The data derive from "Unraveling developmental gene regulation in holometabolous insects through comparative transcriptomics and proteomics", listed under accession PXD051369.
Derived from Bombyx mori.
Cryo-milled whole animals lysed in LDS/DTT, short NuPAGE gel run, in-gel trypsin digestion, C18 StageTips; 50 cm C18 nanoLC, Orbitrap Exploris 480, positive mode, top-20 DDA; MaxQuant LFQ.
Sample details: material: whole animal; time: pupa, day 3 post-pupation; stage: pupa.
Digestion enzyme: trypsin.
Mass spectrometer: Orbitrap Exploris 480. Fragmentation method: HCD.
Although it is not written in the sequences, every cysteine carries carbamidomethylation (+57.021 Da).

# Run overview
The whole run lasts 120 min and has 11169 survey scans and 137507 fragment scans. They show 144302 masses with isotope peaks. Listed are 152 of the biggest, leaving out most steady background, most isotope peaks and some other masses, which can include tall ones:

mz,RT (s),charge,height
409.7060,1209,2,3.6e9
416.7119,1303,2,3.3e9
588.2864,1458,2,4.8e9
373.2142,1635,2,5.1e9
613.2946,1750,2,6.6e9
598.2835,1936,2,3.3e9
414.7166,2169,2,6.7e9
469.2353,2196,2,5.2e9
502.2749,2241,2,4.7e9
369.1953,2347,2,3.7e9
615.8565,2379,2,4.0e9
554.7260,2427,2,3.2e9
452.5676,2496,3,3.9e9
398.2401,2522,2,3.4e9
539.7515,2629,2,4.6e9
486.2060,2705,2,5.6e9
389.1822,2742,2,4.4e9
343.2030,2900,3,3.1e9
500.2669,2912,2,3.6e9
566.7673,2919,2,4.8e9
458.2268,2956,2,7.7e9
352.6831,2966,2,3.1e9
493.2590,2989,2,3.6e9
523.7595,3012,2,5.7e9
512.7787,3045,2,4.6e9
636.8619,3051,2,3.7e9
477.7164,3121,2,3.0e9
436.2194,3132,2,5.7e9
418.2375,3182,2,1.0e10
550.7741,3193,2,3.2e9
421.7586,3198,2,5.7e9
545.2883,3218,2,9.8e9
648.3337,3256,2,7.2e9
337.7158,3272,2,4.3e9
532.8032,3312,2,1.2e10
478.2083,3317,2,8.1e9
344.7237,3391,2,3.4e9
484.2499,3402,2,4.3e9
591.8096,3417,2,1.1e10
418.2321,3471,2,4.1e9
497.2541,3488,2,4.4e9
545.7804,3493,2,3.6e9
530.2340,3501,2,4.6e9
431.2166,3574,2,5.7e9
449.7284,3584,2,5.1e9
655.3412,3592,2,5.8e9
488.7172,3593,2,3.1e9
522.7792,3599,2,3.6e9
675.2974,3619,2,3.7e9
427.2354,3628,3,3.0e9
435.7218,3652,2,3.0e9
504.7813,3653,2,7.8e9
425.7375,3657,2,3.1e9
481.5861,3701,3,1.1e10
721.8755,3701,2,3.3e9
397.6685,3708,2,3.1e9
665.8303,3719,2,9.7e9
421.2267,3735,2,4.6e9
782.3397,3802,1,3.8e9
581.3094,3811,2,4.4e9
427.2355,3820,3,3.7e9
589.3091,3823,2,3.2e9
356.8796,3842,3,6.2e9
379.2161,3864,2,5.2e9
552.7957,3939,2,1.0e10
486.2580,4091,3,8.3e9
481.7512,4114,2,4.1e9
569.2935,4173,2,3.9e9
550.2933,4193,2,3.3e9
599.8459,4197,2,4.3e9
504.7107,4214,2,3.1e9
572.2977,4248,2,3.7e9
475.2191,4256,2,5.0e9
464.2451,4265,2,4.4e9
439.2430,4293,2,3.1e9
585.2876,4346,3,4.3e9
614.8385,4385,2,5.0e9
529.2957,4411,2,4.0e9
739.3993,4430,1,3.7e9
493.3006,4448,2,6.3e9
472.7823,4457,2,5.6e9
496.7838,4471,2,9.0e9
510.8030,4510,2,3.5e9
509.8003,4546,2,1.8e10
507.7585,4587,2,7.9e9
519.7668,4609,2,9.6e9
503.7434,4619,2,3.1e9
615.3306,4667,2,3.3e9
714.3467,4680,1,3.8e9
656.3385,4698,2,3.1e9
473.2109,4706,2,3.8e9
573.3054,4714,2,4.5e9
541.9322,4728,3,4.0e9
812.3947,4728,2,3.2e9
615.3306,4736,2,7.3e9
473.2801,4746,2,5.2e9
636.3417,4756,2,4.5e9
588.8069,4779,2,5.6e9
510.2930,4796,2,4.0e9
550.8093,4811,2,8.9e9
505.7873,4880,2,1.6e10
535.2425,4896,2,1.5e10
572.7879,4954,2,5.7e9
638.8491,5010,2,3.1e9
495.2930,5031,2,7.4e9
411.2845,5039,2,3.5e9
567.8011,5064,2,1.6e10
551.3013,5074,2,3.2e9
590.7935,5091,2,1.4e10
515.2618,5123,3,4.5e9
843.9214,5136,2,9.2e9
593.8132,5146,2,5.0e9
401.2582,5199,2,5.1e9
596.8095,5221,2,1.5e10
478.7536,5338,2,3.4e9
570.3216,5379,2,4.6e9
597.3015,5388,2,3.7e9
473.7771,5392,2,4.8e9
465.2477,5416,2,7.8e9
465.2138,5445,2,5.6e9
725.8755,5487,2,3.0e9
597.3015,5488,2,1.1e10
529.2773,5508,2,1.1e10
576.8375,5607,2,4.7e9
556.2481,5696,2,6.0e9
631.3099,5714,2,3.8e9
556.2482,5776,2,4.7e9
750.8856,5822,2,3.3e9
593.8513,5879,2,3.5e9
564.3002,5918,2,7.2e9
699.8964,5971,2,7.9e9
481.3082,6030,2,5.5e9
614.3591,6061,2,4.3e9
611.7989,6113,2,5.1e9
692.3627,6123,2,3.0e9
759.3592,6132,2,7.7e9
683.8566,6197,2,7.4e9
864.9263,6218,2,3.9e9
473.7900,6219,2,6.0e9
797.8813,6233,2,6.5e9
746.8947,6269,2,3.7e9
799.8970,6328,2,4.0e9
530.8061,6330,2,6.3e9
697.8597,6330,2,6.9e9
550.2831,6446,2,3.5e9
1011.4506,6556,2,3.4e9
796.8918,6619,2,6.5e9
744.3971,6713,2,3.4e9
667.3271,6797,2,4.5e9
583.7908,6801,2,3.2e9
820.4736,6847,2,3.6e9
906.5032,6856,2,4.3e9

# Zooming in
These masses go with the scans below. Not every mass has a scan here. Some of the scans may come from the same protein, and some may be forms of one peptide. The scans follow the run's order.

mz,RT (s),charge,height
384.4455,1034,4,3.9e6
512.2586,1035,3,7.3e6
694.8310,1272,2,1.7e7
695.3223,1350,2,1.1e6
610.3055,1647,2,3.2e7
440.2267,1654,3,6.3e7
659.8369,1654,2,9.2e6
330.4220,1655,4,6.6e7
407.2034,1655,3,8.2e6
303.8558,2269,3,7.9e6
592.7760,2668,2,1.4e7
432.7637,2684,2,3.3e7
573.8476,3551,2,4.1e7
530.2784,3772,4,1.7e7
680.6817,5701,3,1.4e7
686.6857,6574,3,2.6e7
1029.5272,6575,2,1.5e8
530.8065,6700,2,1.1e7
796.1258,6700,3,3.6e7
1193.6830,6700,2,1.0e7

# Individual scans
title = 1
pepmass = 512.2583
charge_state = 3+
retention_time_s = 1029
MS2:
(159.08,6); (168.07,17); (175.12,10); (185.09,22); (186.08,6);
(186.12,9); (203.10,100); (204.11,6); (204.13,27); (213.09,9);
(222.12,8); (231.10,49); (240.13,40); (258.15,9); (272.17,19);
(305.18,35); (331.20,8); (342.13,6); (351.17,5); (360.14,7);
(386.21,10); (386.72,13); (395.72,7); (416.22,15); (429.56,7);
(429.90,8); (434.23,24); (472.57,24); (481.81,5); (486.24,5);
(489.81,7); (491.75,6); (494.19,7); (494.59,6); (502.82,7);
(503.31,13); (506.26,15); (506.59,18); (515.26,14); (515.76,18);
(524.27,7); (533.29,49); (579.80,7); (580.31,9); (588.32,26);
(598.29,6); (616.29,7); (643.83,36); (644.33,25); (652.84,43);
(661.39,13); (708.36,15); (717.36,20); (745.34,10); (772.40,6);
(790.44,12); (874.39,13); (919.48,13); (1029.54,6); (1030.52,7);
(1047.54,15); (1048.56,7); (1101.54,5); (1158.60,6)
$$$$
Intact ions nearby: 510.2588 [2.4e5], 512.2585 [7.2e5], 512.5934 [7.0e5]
Peak labels: 159.08 -> TG internal, 186.12 -> y2-H2O, 203.10 -> a2, 204.13 -> y2, 213.09 -> b2-H2O, 231.10 -> b2, 258.15 -> y5-H2O++, 305.18 -> y3, 331.20 -> y6++, 342.13 -> b3-H2O, 360.14 -> b3, 386.21 -> EKQ internal, 386.72 -> y7-H2O++, 395.72 -> y7++, 416.22 -> y4-H2O, 434.23 -> y4, 506.26 -> precursor-H2O+++, 506.59 -> precursor-NH3+++, 515.26 -> y9-H2O++, 515.76 -> y9-NH3++, 524.27 -> y9++, 533.29 -> y5, 579.80 -> y10-NH3++, 580.31 -> y10-NH3++ M+1, 588.32 -> y10++, 616.29 -> b5, 643.83 -> y11-H2O++, 644.33 -> y11-NH3++, 652.84 -> y11++, 661.39 -> y6, 708.36 -> y12-H2O++, 717.36 -> y12++, 745.34 -> b6, 790.44 -> y7, 874.39 -> b7, 919.48 -> y8, 1030.52 -> y9-NH3, 1047.54 -> y9, 1101.54 -> b9, 1158.60 -> y10-NH3
Putative IDs:
  TEEKQEEKVETGK - 99%

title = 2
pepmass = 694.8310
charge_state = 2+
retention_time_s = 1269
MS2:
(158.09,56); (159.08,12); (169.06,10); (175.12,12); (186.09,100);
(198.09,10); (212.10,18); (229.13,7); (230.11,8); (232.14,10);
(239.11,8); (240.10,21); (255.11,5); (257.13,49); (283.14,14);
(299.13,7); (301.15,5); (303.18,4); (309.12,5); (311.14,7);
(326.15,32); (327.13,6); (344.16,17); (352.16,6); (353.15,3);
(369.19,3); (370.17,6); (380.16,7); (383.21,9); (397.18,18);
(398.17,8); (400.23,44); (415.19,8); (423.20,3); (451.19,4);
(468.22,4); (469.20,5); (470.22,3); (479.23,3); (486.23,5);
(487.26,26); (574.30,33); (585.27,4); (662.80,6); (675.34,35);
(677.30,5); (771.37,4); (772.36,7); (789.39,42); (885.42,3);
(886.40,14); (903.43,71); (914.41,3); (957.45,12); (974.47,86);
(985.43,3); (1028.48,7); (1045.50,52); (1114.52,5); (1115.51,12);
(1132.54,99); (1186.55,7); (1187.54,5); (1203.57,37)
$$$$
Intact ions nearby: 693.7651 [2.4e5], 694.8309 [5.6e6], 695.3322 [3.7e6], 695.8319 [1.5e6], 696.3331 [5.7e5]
Peak labels: 158.09 -> a2, 159.08 -> AS internal, 169.06 -> b2-NH3, 175.12 -> y1, 186.09 -> b2, 212.10 -> AAS-H2O internal, 229.13 -> a3, 230.11 -> AAS internal, 232.14 -> y2, 239.11 -> b3-H2O, 240.10 -> b3-NH3, 257.13 -> b3, 301.15 -> AASA internal, 303.18 -> y3, 326.15 -> b4-H2O, 327.13 -> b4-NH3, 344.16 -> b4, 383.21 -> y4-NH3, 397.18 -> b5-H2O, 398.17 -> b5-NH3, 400.23 -> y4, 415.19 -> b5, 468.22 -> b6-H2O, 469.20 -> b6-NH3, 479.23 -> y10-NH3++, 486.23 -> b6, 487.26 -> y5, 574.30 -> y6, 675.34 -> y7, 771.37 -> y8-H2O, 772.36 -> y8-NH3, 789.39 -> y8, 885.42 -> y9-H2O, 886.40 -> y9-NH3, 903.43 -> y9, 957.45 -> y10-NH3, 974.47 -> y10, 1028.48 -> y11-NH3, 1045.50 -> y11, 1114.52 -> y12-H2O, 1115.51 -> y12-NH3, 1132.54 -> y12, 1186.55 -> y13-NH3, 1203.57 -> y13
Putative IDs:
  NAASAANNTSSPAGR - 99%

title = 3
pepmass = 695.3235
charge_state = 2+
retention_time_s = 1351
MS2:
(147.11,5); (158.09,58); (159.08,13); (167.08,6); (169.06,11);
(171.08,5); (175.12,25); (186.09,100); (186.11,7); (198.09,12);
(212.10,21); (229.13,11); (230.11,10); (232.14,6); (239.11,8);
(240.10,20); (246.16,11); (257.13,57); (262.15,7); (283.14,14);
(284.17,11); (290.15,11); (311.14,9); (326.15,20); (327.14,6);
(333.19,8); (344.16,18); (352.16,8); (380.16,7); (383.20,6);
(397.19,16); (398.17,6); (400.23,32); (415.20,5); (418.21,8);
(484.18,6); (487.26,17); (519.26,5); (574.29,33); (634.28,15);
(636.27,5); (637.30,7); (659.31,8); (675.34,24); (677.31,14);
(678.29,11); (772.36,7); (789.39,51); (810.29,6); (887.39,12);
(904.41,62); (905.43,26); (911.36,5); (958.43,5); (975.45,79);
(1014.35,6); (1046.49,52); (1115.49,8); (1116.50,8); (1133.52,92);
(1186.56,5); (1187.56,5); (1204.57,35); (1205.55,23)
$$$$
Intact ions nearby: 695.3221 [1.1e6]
Against scan 2, this peptide measures about 0.98 Da heavier. Shared peaks include scan 2's b5, y1, y2, y4, y5, y6, y7 and y8. Moved by the same mass: that scan's y9 to 904.41, y10 to 975.45, y11 to 1046.49, y12 to 1133.52, y13 to 1204.57.
Peak labels: 158.09 -> a2, 159.08 -> AS internal, 169.06 -> b2-NH3, 175.12 -> y1, 186.09 -> b2, 212.10 -> AAS-H2O internal, 229.13 -> a3, 230.11 -> AAS internal, 232.14 -> y2, 239.11 -> b3-H2O, 240.10 -> b3-NH3, 257.13 -> b3, 326.15 -> b4-H2O, 344.16 -> b4, 383.20 -> y4-NH3, 397.19 -> b5-H2O, 398.17 -> b5-NH3, 400.23 -> y4, 415.20 -> b5, 487.26 -> y5, 574.29 -> y6, 675.34 -> y7, 772.36 -> y8-NH3, 789.39 -> y8, 887.39 -> y9-NH3, 904.41 -> y9, 958.43 -> y10-NH3, 975.45 -> y10, 1046.49 -> y11, 1116.50 -> y12-NH3, 1133.52 -> y12, 1186.56 -> y13-H2O, 1187.56 -> y13-H2O M+1, 1204.57 -> y13
Putative IDs:
  NAASAAN[+0.9840]NTSSPAGR - 98%

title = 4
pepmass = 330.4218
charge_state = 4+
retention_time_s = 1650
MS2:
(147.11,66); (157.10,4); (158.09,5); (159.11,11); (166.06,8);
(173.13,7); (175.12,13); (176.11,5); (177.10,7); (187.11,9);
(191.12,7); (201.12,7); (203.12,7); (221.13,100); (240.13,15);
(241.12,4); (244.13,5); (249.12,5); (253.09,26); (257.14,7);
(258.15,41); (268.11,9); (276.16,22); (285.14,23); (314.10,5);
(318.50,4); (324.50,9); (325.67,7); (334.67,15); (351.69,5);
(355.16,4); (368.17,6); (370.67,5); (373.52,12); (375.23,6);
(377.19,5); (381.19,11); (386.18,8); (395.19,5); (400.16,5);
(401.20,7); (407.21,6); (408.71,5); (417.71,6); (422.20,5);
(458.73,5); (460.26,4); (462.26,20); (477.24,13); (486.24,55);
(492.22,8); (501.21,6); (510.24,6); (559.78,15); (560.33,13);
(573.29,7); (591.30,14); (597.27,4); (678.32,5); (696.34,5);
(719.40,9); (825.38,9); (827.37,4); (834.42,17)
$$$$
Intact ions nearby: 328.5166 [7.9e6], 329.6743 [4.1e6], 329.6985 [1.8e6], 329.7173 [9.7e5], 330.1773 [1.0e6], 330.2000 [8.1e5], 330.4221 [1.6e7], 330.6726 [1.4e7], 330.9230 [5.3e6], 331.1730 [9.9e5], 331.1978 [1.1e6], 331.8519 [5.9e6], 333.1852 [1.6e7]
Peak labels: 147.11 -> y1, 159.11 -> SV-CO internal, 173.13 -> a2, 187.11 -> SV internal, 201.12 -> b2, 221.13 -> TF-CO internal, 244.13 -> DK internal, 249.12 -> TF internal, 253.09 -> HD internal, 257.14 -> FH-CO internal, 258.15 -> y2-H2O, 276.16 -> y2, 285.14 -> FH internal, 324.50 -> y8+++, 351.69 -> y6-NH3++, 368.17 -> TFH-H2O internal, 373.52 -> y9+++, 375.23 -> y3, 381.19 -> HDK internal, 386.18 -> TFH internal, 400.16 -> FHD internal, 407.21 -> y10+++, 408.71 -> y7-H2O++, 417.71 -> y7++, 462.26 -> y4, 477.24 -> y8-H2O++, 486.24 -> y8++, 501.21 -> TFHD internal, 559.78 -> y9++, 573.29 -> y5-H2O, 591.30 -> y5, 719.40 -> y6, 834.42 -> y7
Putative IDs:
  VTFHDKESVEK - 99%

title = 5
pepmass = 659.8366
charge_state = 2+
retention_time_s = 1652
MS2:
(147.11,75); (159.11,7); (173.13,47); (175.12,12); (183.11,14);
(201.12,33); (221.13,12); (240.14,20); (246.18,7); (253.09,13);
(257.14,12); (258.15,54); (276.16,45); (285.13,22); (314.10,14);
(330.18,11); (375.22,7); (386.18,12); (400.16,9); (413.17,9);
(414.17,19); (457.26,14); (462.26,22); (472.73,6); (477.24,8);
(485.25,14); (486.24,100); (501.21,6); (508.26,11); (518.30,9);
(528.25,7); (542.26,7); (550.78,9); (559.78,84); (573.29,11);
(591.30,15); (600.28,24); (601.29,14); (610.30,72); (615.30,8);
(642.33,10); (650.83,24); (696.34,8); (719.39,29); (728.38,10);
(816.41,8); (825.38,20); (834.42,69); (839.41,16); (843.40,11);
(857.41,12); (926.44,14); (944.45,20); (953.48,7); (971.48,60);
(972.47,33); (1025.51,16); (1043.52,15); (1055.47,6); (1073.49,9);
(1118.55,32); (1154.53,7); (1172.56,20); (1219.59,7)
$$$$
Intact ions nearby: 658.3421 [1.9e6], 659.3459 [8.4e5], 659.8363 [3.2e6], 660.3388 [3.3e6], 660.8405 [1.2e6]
The same neutral mass as scan 4, in a different charge state and at about the same time. Shared peaks include scan 4's y2, y3, y4, y5, y6, y7, y8++ and y9++.
Peak labels: 147.11 -> y1, 173.13 -> a2, 183.11 -> b2-H2O, 201.12 -> b2, 253.09 -> HD internal, 257.14 -> FH-CO internal, 258.15 -> y2-H2O, 276.16 -> y2, 285.13 -> FH internal, 330.18 -> b3-H2O, 375.22 -> y3, 386.18 -> TFH internal, 400.16 -> FHD internal, 457.26 -> a4, 462.26 -> y4, 472.73 -> b8++, 477.24 -> y8-H2O++, 485.25 -> b4, 486.24 -> y8++, 501.21 -> TFHD internal, 550.78 -> y9-H2O++, 559.78 -> y9++, 573.29 -> y5-H2O, 591.30 -> y5, 600.28 -> b5, 601.29 -> y10-H2O++, 610.30 -> y10++, 650.83 -> precursor-H2O++, 719.39 -> y6, 728.38 -> b6, 816.41 -> y7-H2O, 834.42 -> y7, 839.41 -> b7-H2O, 857.41 -> b7, 926.44 -> b8-H2O, 944.45 -> b8, 953.48 -> y8-H2O, 971.48 -> y8, 1025.51 -> b9-H2O, 1043.52 -> b9, 1118.55 -> y9, 1172.56 -> b10, 1219.59 -> y10
Putative IDs:
  VTFHDKESVEK - 99%

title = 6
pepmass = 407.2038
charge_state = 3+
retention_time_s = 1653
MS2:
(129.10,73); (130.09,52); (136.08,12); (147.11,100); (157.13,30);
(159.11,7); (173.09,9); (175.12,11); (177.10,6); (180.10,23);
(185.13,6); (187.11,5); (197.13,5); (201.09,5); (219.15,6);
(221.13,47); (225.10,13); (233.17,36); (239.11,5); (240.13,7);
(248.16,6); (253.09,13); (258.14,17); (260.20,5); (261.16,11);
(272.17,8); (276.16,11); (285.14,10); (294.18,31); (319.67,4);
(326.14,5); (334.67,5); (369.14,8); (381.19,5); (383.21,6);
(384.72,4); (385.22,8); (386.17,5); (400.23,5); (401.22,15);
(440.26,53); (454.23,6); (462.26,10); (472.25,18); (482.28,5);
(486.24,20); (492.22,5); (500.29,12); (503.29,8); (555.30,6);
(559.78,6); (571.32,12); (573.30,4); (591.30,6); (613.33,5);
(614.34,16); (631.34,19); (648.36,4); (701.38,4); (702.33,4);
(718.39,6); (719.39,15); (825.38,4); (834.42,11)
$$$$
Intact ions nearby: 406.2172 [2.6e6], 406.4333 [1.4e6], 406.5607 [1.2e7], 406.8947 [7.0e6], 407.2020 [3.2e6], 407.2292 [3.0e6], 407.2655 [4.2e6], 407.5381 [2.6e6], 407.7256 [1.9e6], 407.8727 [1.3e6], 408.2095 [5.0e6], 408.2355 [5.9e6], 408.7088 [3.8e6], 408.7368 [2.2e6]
Compared with scan 4, this peptide measures about 99.07 Da lighter. The two peak together, so the shorter may have broken off the longer in the ion source. The peaks in common include scan 4's y1, y2, y4, y5, y6, y7, y8++ and y9++.
Peak labels: 129.10 -> y1-H2O, 130.09 -> y1-NH3, 147.11 -> y1, 221.13 -> a2, 258.14 -> y2-H2O, 276.16 -> y2, 381.19 -> HDK internal, 462.26 -> y4, 486.24 -> y8++, 559.78 -> y9++, 573.30 -> y5-H2O, 591.30 -> y5, 701.38 -> y6-H2O, 719.39 -> y6, 834.42 -> y7
Putative IDs:
  TFHDKESVEK - 99%

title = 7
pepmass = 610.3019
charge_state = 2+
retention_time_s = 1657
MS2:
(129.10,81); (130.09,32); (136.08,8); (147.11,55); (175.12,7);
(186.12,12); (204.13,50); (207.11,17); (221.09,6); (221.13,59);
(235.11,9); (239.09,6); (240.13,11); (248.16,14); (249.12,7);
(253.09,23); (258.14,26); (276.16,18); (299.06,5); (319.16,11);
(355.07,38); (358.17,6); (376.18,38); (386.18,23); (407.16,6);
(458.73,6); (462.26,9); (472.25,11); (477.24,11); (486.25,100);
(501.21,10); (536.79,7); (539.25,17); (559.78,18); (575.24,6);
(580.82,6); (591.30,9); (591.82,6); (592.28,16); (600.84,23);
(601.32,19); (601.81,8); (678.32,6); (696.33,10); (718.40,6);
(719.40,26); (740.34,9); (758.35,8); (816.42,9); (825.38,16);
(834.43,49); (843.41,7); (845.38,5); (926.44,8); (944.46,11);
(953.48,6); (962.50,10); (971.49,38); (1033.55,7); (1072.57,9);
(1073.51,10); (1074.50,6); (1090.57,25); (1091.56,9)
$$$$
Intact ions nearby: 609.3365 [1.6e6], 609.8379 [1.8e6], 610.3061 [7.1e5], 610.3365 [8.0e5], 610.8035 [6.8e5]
The same neutral mass as scan 6, at another charge and at about the same time. The peaks in common include scan 6's y1, y2, y4, y5, y6, y7, y8++ and y9++.
Peak labels: 129.10 -> y1-H2O, 130.09 -> y1-NH3, 147.11 -> y1, 221.13 -> a2, 249.12 -> b2, 253.09 -> HD internal, 258.14 -> y2-H2O, 276.16 -> y2, 386.18 -> b3, 462.26 -> y4, 477.24 -> y8-H2O++, 486.25 -> y8++, 501.21 -> b4, 559.78 -> y9++, 591.30 -> y5, 719.40 -> y6, 740.34 -> b6-H2O, 758.35 -> b6, 816.42 -> y7-H2O, 834.43 -> y7, 845.38 -> b7, 926.44 -> b8-H2O, 944.46 -> b8, 953.48 -> y8-H2O, 971.49 -> y8, 1073.51 -> b9
Putative IDs:
  TFHDKESVEK - 99%

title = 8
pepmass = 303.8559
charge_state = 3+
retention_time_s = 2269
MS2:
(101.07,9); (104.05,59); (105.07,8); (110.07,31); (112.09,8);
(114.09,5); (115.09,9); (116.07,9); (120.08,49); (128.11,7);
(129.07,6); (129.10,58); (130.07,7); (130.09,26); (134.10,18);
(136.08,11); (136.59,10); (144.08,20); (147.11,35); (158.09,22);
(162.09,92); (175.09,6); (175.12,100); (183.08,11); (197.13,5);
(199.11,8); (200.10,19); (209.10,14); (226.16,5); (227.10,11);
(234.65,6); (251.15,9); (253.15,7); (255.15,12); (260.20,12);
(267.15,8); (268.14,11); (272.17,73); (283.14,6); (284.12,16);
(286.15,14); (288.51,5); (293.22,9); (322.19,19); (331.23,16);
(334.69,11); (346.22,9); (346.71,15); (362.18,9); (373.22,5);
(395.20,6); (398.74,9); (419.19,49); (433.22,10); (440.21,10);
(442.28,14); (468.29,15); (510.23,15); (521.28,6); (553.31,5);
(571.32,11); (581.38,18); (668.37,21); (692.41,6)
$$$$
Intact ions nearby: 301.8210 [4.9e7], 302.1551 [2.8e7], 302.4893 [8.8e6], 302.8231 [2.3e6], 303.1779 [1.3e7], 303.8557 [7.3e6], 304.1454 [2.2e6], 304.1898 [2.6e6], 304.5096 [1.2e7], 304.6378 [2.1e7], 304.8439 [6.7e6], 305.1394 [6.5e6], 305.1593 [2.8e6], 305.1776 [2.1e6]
Peak labels: 112.09 -> immonium R-NH3, 136.59 -> y2++, 158.09 -> y1-NH3, 175.12 -> y1, 255.15 -> y2-NH3, 272.17 -> y2, 284.12 -> PEG internal, 334.69 -> y6++, 398.74 -> y7++, 442.28 -> y4, 553.31 -> y5-H2O, 571.32 -> y5, 668.37 -> y6
Putative IDs:
  LKPEGLPR - 99%

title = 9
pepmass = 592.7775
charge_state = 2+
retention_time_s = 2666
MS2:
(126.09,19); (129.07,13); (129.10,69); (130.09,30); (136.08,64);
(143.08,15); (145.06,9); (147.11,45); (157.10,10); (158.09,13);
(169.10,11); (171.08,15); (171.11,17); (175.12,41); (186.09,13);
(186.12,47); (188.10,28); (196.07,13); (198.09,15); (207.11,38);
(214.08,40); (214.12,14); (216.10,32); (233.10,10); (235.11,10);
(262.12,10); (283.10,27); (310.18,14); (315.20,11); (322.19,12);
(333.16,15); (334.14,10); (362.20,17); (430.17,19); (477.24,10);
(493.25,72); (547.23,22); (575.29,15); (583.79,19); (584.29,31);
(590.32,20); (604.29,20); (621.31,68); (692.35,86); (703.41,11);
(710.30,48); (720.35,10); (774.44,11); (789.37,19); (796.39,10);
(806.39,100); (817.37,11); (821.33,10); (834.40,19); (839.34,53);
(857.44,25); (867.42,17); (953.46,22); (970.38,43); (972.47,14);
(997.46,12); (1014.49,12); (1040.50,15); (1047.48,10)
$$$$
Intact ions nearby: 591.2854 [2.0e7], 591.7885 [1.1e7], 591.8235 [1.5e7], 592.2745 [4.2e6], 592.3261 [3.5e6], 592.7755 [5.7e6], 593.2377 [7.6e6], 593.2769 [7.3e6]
Peak labels: 145.06 -> b2, 158.09 -> y1-NH3, 175.12 -> y1, 214.08 -> b3-H2O, 322.19 -> y2, 333.16 -> FNA internal, 493.25 -> y4, 604.29 -> y5-NH3, 621.31 -> y5, 692.35 -> y6, 789.37 -> y7-NH3, 806.39 -> y7, 953.46 -> y8, 1040.50 -> y9
Putative IDs:
  GSSFNAQGNFR - 99%

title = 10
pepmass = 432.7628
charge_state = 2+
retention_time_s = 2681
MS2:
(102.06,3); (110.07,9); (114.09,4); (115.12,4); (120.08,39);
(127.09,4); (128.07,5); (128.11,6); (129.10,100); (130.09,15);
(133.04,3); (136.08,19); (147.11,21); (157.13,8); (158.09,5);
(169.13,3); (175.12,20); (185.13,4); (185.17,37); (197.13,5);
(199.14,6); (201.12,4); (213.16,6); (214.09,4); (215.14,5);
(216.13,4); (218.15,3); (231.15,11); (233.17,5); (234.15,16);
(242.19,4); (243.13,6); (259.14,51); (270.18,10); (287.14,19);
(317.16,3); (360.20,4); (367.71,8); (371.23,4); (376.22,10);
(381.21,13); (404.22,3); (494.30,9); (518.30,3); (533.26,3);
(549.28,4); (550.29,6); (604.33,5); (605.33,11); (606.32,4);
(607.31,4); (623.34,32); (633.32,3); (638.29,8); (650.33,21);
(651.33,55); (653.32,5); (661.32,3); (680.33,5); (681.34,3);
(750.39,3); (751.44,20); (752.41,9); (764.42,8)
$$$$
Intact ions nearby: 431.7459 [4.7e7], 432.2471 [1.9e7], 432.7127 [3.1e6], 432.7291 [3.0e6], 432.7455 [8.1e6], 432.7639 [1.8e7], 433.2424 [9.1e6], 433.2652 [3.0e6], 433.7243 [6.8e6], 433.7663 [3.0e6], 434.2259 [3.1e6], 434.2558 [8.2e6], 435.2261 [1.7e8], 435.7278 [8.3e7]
Peak labels: 102.06 -> immonium E, 120.08 -> immonium F, 129.10 -> y1-H2O, 130.09 -> y1-NH3, 147.11 -> y1, 216.13 -> y2-H2O, 234.15 -> y2, 242.19 -> b2, 367.71 -> y6-NH3++, 371.23 -> b3, 376.22 -> y6++, 381.21 -> y3, 494.30 -> y4, 518.30 -> KELF internal, 605.33 -> y5-H2O, 623.34 -> y5, 751.44 -> y6
Putative IDs:
  LKELFSK - 80%
  IKEIFSK - 15%
The I/L forms fit the peaks equally well.

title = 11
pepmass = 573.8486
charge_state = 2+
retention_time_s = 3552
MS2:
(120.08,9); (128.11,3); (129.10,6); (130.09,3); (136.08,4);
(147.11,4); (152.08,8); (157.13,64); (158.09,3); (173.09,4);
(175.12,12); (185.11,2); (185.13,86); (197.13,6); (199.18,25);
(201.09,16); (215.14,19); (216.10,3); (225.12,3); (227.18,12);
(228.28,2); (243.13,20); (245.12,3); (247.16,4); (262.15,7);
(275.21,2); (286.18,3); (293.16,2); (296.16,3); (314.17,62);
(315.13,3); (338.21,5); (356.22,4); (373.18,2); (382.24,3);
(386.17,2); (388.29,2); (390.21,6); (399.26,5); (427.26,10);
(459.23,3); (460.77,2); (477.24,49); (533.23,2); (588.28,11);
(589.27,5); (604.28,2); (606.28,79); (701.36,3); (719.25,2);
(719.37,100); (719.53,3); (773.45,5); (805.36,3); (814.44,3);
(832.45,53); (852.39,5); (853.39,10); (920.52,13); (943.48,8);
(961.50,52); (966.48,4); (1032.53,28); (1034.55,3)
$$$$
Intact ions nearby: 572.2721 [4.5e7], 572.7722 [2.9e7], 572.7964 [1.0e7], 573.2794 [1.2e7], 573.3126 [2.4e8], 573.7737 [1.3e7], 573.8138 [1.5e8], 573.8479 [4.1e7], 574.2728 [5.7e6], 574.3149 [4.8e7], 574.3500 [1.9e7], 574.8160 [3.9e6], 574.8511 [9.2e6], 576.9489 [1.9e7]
Peak labels: -
Putative IDs: none found
A peptide near this m/z would explain some peaks: LAELLESQSR [z=2] - 175.12 -> y1, 185.13 -> b2, 262.15 -> y2, 314.17 -> b3, 390.21 -> y3, 427.26 -> b4, 477.24 -> y4, 606.28 -> y5, 719.37 -> y6, 832.45 -> y7, 961.50 -> y8, 1032.53 -> y9

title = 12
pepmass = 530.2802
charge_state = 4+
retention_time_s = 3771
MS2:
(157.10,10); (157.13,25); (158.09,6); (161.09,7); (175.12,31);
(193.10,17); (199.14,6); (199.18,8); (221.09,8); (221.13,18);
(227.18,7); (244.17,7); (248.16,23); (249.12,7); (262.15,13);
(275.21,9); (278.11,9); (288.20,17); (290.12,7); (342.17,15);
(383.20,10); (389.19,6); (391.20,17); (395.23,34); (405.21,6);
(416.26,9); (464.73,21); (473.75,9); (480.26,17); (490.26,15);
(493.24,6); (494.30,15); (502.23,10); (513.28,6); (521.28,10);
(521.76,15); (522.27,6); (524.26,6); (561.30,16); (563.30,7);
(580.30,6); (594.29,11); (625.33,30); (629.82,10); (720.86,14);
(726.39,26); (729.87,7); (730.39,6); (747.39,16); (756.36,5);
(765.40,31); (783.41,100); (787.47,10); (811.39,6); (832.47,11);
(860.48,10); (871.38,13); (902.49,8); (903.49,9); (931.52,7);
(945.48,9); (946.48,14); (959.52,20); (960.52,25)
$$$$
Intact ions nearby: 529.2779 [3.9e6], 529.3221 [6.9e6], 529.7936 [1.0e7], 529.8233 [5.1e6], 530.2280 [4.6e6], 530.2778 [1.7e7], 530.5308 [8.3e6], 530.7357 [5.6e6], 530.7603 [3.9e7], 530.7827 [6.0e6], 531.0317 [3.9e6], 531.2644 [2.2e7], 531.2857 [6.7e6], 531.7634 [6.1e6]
Peak labels: 157.13 -> a2, 158.09 -> y1-NH3, 175.12 -> y1, 244.17 -> a3, 262.15 -> y2, 383.20 -> b8++, 391.20 -> y3, 490.26 -> y4, 561.30 -> y5, 563.30 -> y11++, 594.29 -> b12++, 629.82 -> b13++, 720.86 -> b15-H2O++, 729.87 -> b15++, 747.39 -> y7, 765.40 -> b8, 860.48 -> y8, 931.52 -> y9
Putative IDs:
  ALSEHGAVVEGHALSVAVESR - 99%

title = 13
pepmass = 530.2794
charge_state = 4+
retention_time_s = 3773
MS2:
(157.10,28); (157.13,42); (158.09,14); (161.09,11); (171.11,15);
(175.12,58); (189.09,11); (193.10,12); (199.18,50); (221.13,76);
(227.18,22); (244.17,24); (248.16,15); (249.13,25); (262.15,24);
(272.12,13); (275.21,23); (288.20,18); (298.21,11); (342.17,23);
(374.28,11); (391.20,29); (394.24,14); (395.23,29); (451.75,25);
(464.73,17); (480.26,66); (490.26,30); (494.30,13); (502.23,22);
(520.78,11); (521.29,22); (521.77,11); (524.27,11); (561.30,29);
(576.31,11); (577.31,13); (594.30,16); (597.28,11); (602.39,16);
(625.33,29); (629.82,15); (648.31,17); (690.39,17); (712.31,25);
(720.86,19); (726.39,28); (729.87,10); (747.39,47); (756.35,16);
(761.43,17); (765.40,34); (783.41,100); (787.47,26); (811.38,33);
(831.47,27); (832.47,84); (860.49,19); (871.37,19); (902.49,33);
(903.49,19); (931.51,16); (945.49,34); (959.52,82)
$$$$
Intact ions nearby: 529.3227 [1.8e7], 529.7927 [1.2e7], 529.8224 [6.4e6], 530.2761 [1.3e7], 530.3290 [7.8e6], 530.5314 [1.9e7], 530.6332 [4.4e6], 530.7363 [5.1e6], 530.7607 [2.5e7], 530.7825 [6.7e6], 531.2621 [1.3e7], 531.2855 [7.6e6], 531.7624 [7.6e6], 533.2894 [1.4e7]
Same precursor as scan 12 and at about the same time. Shared peaks include scan 12's b15++, y1, y2, y3, y4, y5, y7 and y8.
Peak labels: 157.13 -> a2, 158.09 -> y1-NH3, 175.12 -> y1, 244.17 -> a3, 262.15 -> y2, 391.20 -> y3, 490.26 -> y4, 561.30 -> y5, 594.30 -> b12++, 629.82 -> b13++, 648.31 -> b7-H2O, 720.86 -> b15-H2O++, 729.87 -> b15++, 747.39 -> y7, 765.40 -> b8, 860.49 -> y8
Putative IDs:
  ALSEHGAVVEGHALSVAVESR - 99%

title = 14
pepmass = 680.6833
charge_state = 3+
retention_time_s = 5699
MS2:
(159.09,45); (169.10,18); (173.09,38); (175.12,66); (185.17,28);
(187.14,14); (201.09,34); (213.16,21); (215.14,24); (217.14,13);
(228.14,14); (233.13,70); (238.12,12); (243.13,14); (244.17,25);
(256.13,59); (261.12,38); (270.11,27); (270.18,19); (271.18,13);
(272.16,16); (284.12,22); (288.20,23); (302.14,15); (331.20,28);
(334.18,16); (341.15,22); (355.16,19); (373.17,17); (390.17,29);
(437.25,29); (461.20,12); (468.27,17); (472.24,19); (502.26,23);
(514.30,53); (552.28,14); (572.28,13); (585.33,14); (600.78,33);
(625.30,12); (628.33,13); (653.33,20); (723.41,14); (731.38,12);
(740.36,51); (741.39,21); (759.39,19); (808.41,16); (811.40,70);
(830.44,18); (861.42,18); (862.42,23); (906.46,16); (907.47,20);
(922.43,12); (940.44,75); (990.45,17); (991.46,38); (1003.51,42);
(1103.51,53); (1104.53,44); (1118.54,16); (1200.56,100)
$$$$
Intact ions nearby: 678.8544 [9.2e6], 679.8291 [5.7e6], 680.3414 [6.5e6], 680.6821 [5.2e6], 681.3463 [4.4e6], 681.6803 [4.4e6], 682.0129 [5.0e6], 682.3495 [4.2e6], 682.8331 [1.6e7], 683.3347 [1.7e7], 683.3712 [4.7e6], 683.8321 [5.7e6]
Peak labels: 173.09 -> a2, 175.12 -> y1, 185.17 -> VL-CO internal, 201.09 -> b2, 213.16 -> VL internal, 233.13 -> PY-CO internal, 261.12 -> PY internal, 270.18 -> LVG internal, 284.12 -> b3-H2O, 302.14 -> b3, 355.16 -> b4-H2O, 373.17 -> b4, 390.17 -> PYE internal, 437.25 -> y3, 461.20 -> PYEA internal, 472.24 -> b5, 552.28 -> y4, 585.33 -> b6, 600.78 -> y10++, 653.33 -> y5, 723.41 -> b8-H2O, 740.36 -> y6, 811.40 -> y7, 922.43 -> y8-H2O, 940.44 -> y8, 1103.51 -> y9, 1200.56 -> y10
Putative IDs:
  AETAVLVGVPYEASTDYVR - 99%

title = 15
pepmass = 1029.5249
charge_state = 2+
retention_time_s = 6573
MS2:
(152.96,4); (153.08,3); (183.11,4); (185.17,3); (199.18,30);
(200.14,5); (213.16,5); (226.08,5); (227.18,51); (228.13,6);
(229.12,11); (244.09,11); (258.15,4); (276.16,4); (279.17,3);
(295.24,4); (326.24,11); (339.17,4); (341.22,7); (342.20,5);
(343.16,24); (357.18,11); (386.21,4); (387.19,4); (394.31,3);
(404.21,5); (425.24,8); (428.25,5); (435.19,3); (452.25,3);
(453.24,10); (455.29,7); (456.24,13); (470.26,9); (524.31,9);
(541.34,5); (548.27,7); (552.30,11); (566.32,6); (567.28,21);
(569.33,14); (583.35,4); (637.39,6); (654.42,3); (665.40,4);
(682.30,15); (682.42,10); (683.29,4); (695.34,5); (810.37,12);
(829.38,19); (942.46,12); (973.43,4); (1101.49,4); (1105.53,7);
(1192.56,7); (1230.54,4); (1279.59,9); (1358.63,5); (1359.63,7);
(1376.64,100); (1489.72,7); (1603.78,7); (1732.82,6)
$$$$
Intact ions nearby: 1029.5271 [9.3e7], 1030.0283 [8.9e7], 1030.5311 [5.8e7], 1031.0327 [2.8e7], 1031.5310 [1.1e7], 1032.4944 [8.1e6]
Peak labels: 185.17 -> LV-CO internal, 199.18 -> a2, 200.14 -> NL-CO internal, 213.16 -> LV internal, 226.08 -> EN-H2O internal, 227.18 -> b2, 228.13 -> NL internal, 229.12 -> VE internal, 244.09 -> EN internal, 258.15 -> y2-H2O, 276.16 -> y2, 326.24 -> b3, 339.17 -> ENL-H2O internal, 342.20 -> LVE internal, 343.16 -> VEN internal, 357.18 -> ENL internal, 386.21 -> y3-H2O, 387.19 -> y3-NH3, 404.21 -> y3, 435.19 -> PSSY internal, 455.29 -> b4, 456.24 -> LVEN internal, 541.34 -> a5, 548.27 -> PSSYL internal, 552.30 -> b5-NH3, 567.28 -> y4, 569.33 -> b5, 654.42 -> a6, 665.40 -> b6-NH3, 682.30 -> y5, 682.42 -> b6, 695.34 -> PSSYLF internal, 829.38 -> y6, 942.46 -> y7, 1105.53 -> y8, 1192.56 -> y9, 1279.59 -> y10, 1358.63 -> y11-H2O, 1359.63 -> y11-NH3, 1376.64 -> y11, 1489.72 -> y12, 1603.78 -> y13, 1732.82 -> y14
Putative IDs:
  LLVENLPSSYLFDYQEK - 99%

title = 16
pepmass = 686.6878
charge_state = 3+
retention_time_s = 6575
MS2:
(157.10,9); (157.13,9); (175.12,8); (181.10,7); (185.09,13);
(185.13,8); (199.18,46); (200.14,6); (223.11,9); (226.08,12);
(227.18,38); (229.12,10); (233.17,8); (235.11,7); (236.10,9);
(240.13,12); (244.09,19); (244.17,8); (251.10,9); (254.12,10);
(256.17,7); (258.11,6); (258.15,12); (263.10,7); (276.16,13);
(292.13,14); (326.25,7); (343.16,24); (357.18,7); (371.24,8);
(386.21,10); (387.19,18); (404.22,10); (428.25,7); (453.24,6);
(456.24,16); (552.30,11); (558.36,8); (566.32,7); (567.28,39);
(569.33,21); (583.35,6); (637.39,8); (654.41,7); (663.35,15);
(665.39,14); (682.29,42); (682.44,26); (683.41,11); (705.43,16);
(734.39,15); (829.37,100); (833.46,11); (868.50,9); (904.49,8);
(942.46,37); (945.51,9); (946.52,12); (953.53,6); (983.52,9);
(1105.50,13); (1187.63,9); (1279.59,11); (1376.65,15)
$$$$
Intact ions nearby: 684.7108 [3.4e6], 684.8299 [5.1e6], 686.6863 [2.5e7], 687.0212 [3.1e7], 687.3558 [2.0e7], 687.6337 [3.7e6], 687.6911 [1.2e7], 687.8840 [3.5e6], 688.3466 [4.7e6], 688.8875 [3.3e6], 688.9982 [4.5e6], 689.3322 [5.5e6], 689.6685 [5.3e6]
The same neutral mass as scan 15, at another charge and at about the same time. Recurring here: that scan's b5, y2, y3, y4, y6, y7, y10 and y11.
Peak labels: 157.10 -> PS-CO internal, 185.09 -> PS internal, 199.18 -> a2, 223.11 -> SY-CO internal, 226.08 -> EN-H2O internal, 227.18 -> b2, 229.12 -> VE internal, 235.11 -> FD-CO internal, 244.09 -> EN internal, 251.10 -> SY internal, 258.11 -> QE internal, 258.15 -> y2-H2O, 263.10 -> FD internal, 276.16 -> y2, 292.13 -> YQ internal, 326.25 -> b3, 343.16 -> VEN internal, 357.18 -> ENL internal, 386.21 -> y3-H2O, 387.19 -> y3-NH3, 404.22 -> y3, 552.30 -> b5-NH3, 567.28 -> y4, 569.33 -> b5, 665.39 -> b6-NH3, 829.37 -> y6, 942.46 -> y7, 953.53 -> b9, 1279.59 -> y10, 1376.65 -> y11
Putative IDs:
  LLVENLPSSYLFDYQEK - 99%
Probably mixed in: AIALSGSALSPWAVAYEPVR [z=3] - 175.12 -> y1, 185.13 -> b2, 256.17 -> b3, 371.24 -> y3, 663.35 -> y5, 734.39 -> y6, 833.46 -> y7, 1187.63 -> y10

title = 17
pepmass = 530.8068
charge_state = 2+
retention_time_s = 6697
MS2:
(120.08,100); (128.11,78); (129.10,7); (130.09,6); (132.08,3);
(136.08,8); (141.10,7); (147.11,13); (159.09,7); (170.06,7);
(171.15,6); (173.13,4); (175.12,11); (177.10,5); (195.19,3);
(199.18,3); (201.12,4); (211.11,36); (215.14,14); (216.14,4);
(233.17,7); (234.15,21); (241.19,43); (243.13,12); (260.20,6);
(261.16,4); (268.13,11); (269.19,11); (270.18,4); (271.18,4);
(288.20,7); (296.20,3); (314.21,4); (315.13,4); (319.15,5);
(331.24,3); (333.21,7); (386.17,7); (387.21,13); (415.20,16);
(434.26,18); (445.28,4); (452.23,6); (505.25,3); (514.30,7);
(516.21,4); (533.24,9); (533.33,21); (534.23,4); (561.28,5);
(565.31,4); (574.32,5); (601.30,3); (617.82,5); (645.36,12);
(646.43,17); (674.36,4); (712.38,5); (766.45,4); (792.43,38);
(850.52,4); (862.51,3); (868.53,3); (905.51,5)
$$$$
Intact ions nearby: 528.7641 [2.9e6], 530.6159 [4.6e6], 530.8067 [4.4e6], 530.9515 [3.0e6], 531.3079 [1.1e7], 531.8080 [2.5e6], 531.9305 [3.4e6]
Peak labels: 120.08 -> immonium F, 129.10 -> y1-H2O, 130.09 -> y1-NH3, 147.11 -> y1, 211.11 -> b2, 216.14 -> y2-H2O, 234.15 -> y2, 268.13 -> b3, 296.20 -> LVT-H2O internal, 314.21 -> LVT internal, 333.21 -> y3, 387.21 -> a4, 415.20 -> b4, 434.26 -> y4, 533.33 -> y5
Putative IDs:
  IN[-17.0265]GFLVTVSK - 75%

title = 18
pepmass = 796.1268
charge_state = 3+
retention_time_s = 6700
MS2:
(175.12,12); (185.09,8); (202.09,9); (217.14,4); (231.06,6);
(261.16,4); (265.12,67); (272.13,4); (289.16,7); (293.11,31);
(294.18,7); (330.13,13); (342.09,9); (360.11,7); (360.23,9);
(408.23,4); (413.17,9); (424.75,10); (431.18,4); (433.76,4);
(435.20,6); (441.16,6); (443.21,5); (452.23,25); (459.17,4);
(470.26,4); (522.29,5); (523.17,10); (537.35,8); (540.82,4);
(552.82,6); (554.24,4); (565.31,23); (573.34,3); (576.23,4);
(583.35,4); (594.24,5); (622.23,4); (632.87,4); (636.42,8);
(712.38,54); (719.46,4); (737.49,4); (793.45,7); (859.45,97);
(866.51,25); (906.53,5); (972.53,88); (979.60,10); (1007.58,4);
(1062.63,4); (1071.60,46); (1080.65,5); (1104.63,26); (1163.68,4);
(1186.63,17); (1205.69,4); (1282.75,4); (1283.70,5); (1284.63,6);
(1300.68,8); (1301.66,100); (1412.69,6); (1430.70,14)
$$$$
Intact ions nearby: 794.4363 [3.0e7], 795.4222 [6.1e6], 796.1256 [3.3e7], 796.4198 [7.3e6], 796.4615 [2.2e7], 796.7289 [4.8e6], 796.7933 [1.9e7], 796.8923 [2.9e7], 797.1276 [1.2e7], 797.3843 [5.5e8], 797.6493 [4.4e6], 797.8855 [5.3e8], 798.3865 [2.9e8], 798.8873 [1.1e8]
Peak labels: 294.18 -> y2, 360.23 -> b7-H2O++, 424.75 -> b8-H2O++, 433.76 -> b8++, 522.29 -> y4, 537.35 -> b5, 540.82 -> b10++, 552.82 -> y10++, 632.87 -> b12-H2O++, 636.42 -> b6, 719.46 -> b7-H2O, 793.45 -> y7, 866.51 -> b8, 906.53 -> y8, 979.60 -> b9, 1007.58 -> y9, 1062.63 -> b10-H2O, 1080.65 -> b10, 1104.63 -> y10, 1163.68 -> b11-H2O, 1205.69 -> y11, 1282.75 -> b12
Putative IDs:
  RGPIIVTELTTTPTLSAIVEFK - 99%
Probably mixed in: YENDVLFFIYNR [z=2] - 175.12 -> y1, 289.16 -> y2, 293.11 -> b2, 452.23 -> y3, 565.31 -> y4, 712.38 -> y5, 859.45 -> y6, 972.53 -> y7, 1071.60 -> y8, 1186.63 -> y9, 1300.68 -> y10

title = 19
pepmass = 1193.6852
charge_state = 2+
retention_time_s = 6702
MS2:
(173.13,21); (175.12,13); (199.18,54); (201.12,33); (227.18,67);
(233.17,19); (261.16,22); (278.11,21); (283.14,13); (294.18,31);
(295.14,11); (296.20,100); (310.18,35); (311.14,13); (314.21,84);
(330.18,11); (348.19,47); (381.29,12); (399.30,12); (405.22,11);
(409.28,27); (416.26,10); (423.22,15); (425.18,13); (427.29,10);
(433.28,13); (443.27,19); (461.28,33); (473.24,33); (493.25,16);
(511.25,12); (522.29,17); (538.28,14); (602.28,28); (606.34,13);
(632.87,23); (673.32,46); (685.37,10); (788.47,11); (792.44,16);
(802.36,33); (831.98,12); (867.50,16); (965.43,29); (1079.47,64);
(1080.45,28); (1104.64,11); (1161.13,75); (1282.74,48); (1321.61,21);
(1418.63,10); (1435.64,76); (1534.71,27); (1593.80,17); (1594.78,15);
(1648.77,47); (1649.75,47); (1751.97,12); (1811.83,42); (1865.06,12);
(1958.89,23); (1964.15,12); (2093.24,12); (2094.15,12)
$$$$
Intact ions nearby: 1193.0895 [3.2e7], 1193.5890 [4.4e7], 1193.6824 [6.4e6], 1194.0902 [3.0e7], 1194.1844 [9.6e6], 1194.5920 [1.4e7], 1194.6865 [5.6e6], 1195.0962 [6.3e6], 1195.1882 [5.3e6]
The same neutral mass as scan 18, in a different charge state and at about the same time. The peaks in common include scan 18's b12, y2, y4 and y10.
Peak labels: 294.18 -> y2, 405.22 -> y3-H2O, 423.22 -> y3, 522.29 -> y4, 632.87 -> b12-H2O++, 788.47 -> b15-H2O++, 831.98 -> b16-H2O++, 867.50 -> b17-H2O++, 1104.64 -> y10, 1282.74 -> b12, 1865.06 -> b18, 1964.15 -> b19
Putative IDs:
  RGPIIVTELTTTPTLSAIVEFK - 60%
Probably mixed in: ILSLFYNVNEINYEAEYYK [z=2] - 227.18 -> b2, 310.18 -> y2, 314.21 -> b3, 427.29 -> b4, 473.24 -> y3, 602.28 -> y4, 673.32 -> y5, 802.36 -> y6, 965.43 -> y7, 1079.47 -> y8, 1435.64 -> y11, 1534.71 -> y12, 1811.83 -> y14, 1958.89 -> y15

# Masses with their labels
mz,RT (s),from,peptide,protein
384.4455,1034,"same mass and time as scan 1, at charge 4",TEEKQEEKVETGK,RRM domain-containing protein (A0A8R1WIA4)
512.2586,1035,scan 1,TEEKQEEKVETGK,RRM domain-containing protein (A0A8R1WIA4)
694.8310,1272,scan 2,NAASAANNTSSPAGR,RRM domain-containing protein (A0A8R1WIA4)
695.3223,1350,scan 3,NAASAAN[+0.9840]NTSSPAGR,RRM domain-containing protein (A0A8R1WIA4)
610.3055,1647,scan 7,TFHDKESVEK,RRM domain-containing protein (A0A8R1WIA4)
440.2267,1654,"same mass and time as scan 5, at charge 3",VTFHDKESVEK,RRM domain-containing protein (A0A8R1WIA4)
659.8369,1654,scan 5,VTFHDKESVEK,RRM domain-containing protein (A0A8R1WIA4)
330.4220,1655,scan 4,VTFHDKESVEK,RRM domain-containing protein (A0A8R1WIA4)
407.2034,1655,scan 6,TFHDKESVEK,RRM domain-containing protein (A0A8R1WIA4)
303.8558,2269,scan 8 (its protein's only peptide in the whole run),LKPEGLPR,Inosine triphosphate pyrophosphatase (Q1HPH5) (rests on one peptide)
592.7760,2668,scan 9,GSSFNAQGNFR,RRM domain-containing protein (A0A8R1WIA4)
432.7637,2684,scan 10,LKELFSK (I or L uncertain),RRM domain-containing protein (A0A8R1WIA4)
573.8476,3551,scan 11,unknown,-
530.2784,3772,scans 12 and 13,ALSEHGAVVEGHALSVAVESR,RRM domain-containing protein (A0A8R1WIA4)
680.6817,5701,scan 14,AETAVLVGVPYEASTDYVR,RRM domain-containing protein (A0A8R1WIA4)
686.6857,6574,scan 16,LLVENLPSSYLFDYQEK,RRM domain-containing protein (A0A8R1WIA4)
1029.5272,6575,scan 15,LLVENLPSSYLFDYQEK,RRM domain-containing protein (A0A8R1WIA4)
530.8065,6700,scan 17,IN[-17.0265]GFLVTVSK (uncertain),"RRM domain-containing protein (A0A8R1WIA4), if the peptide is right"
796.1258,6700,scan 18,RGPIIVTELTTTPTLSAIVEFK,RRM domain-containing protein (A0A8R1WIA4)
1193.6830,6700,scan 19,RGPIIVTELTTTPTLSAIVEFK (uncertain),"RRM domain-containing protein (A0A8R1WIA4), if the peptide is right"

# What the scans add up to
- Scans 1, 2, 3, 4, 5, 6, 7, 9, 10, 12, 13, 14, 15, 16 and 18: 10 peptides of RRM domain-containing protein (A0A8R1WIA4). These scans cover residues 77-113, 122-143, 151-190, 215-225, 272-286 and 294-304 of its 359 residues. Scans 17 and 19 may belong here too.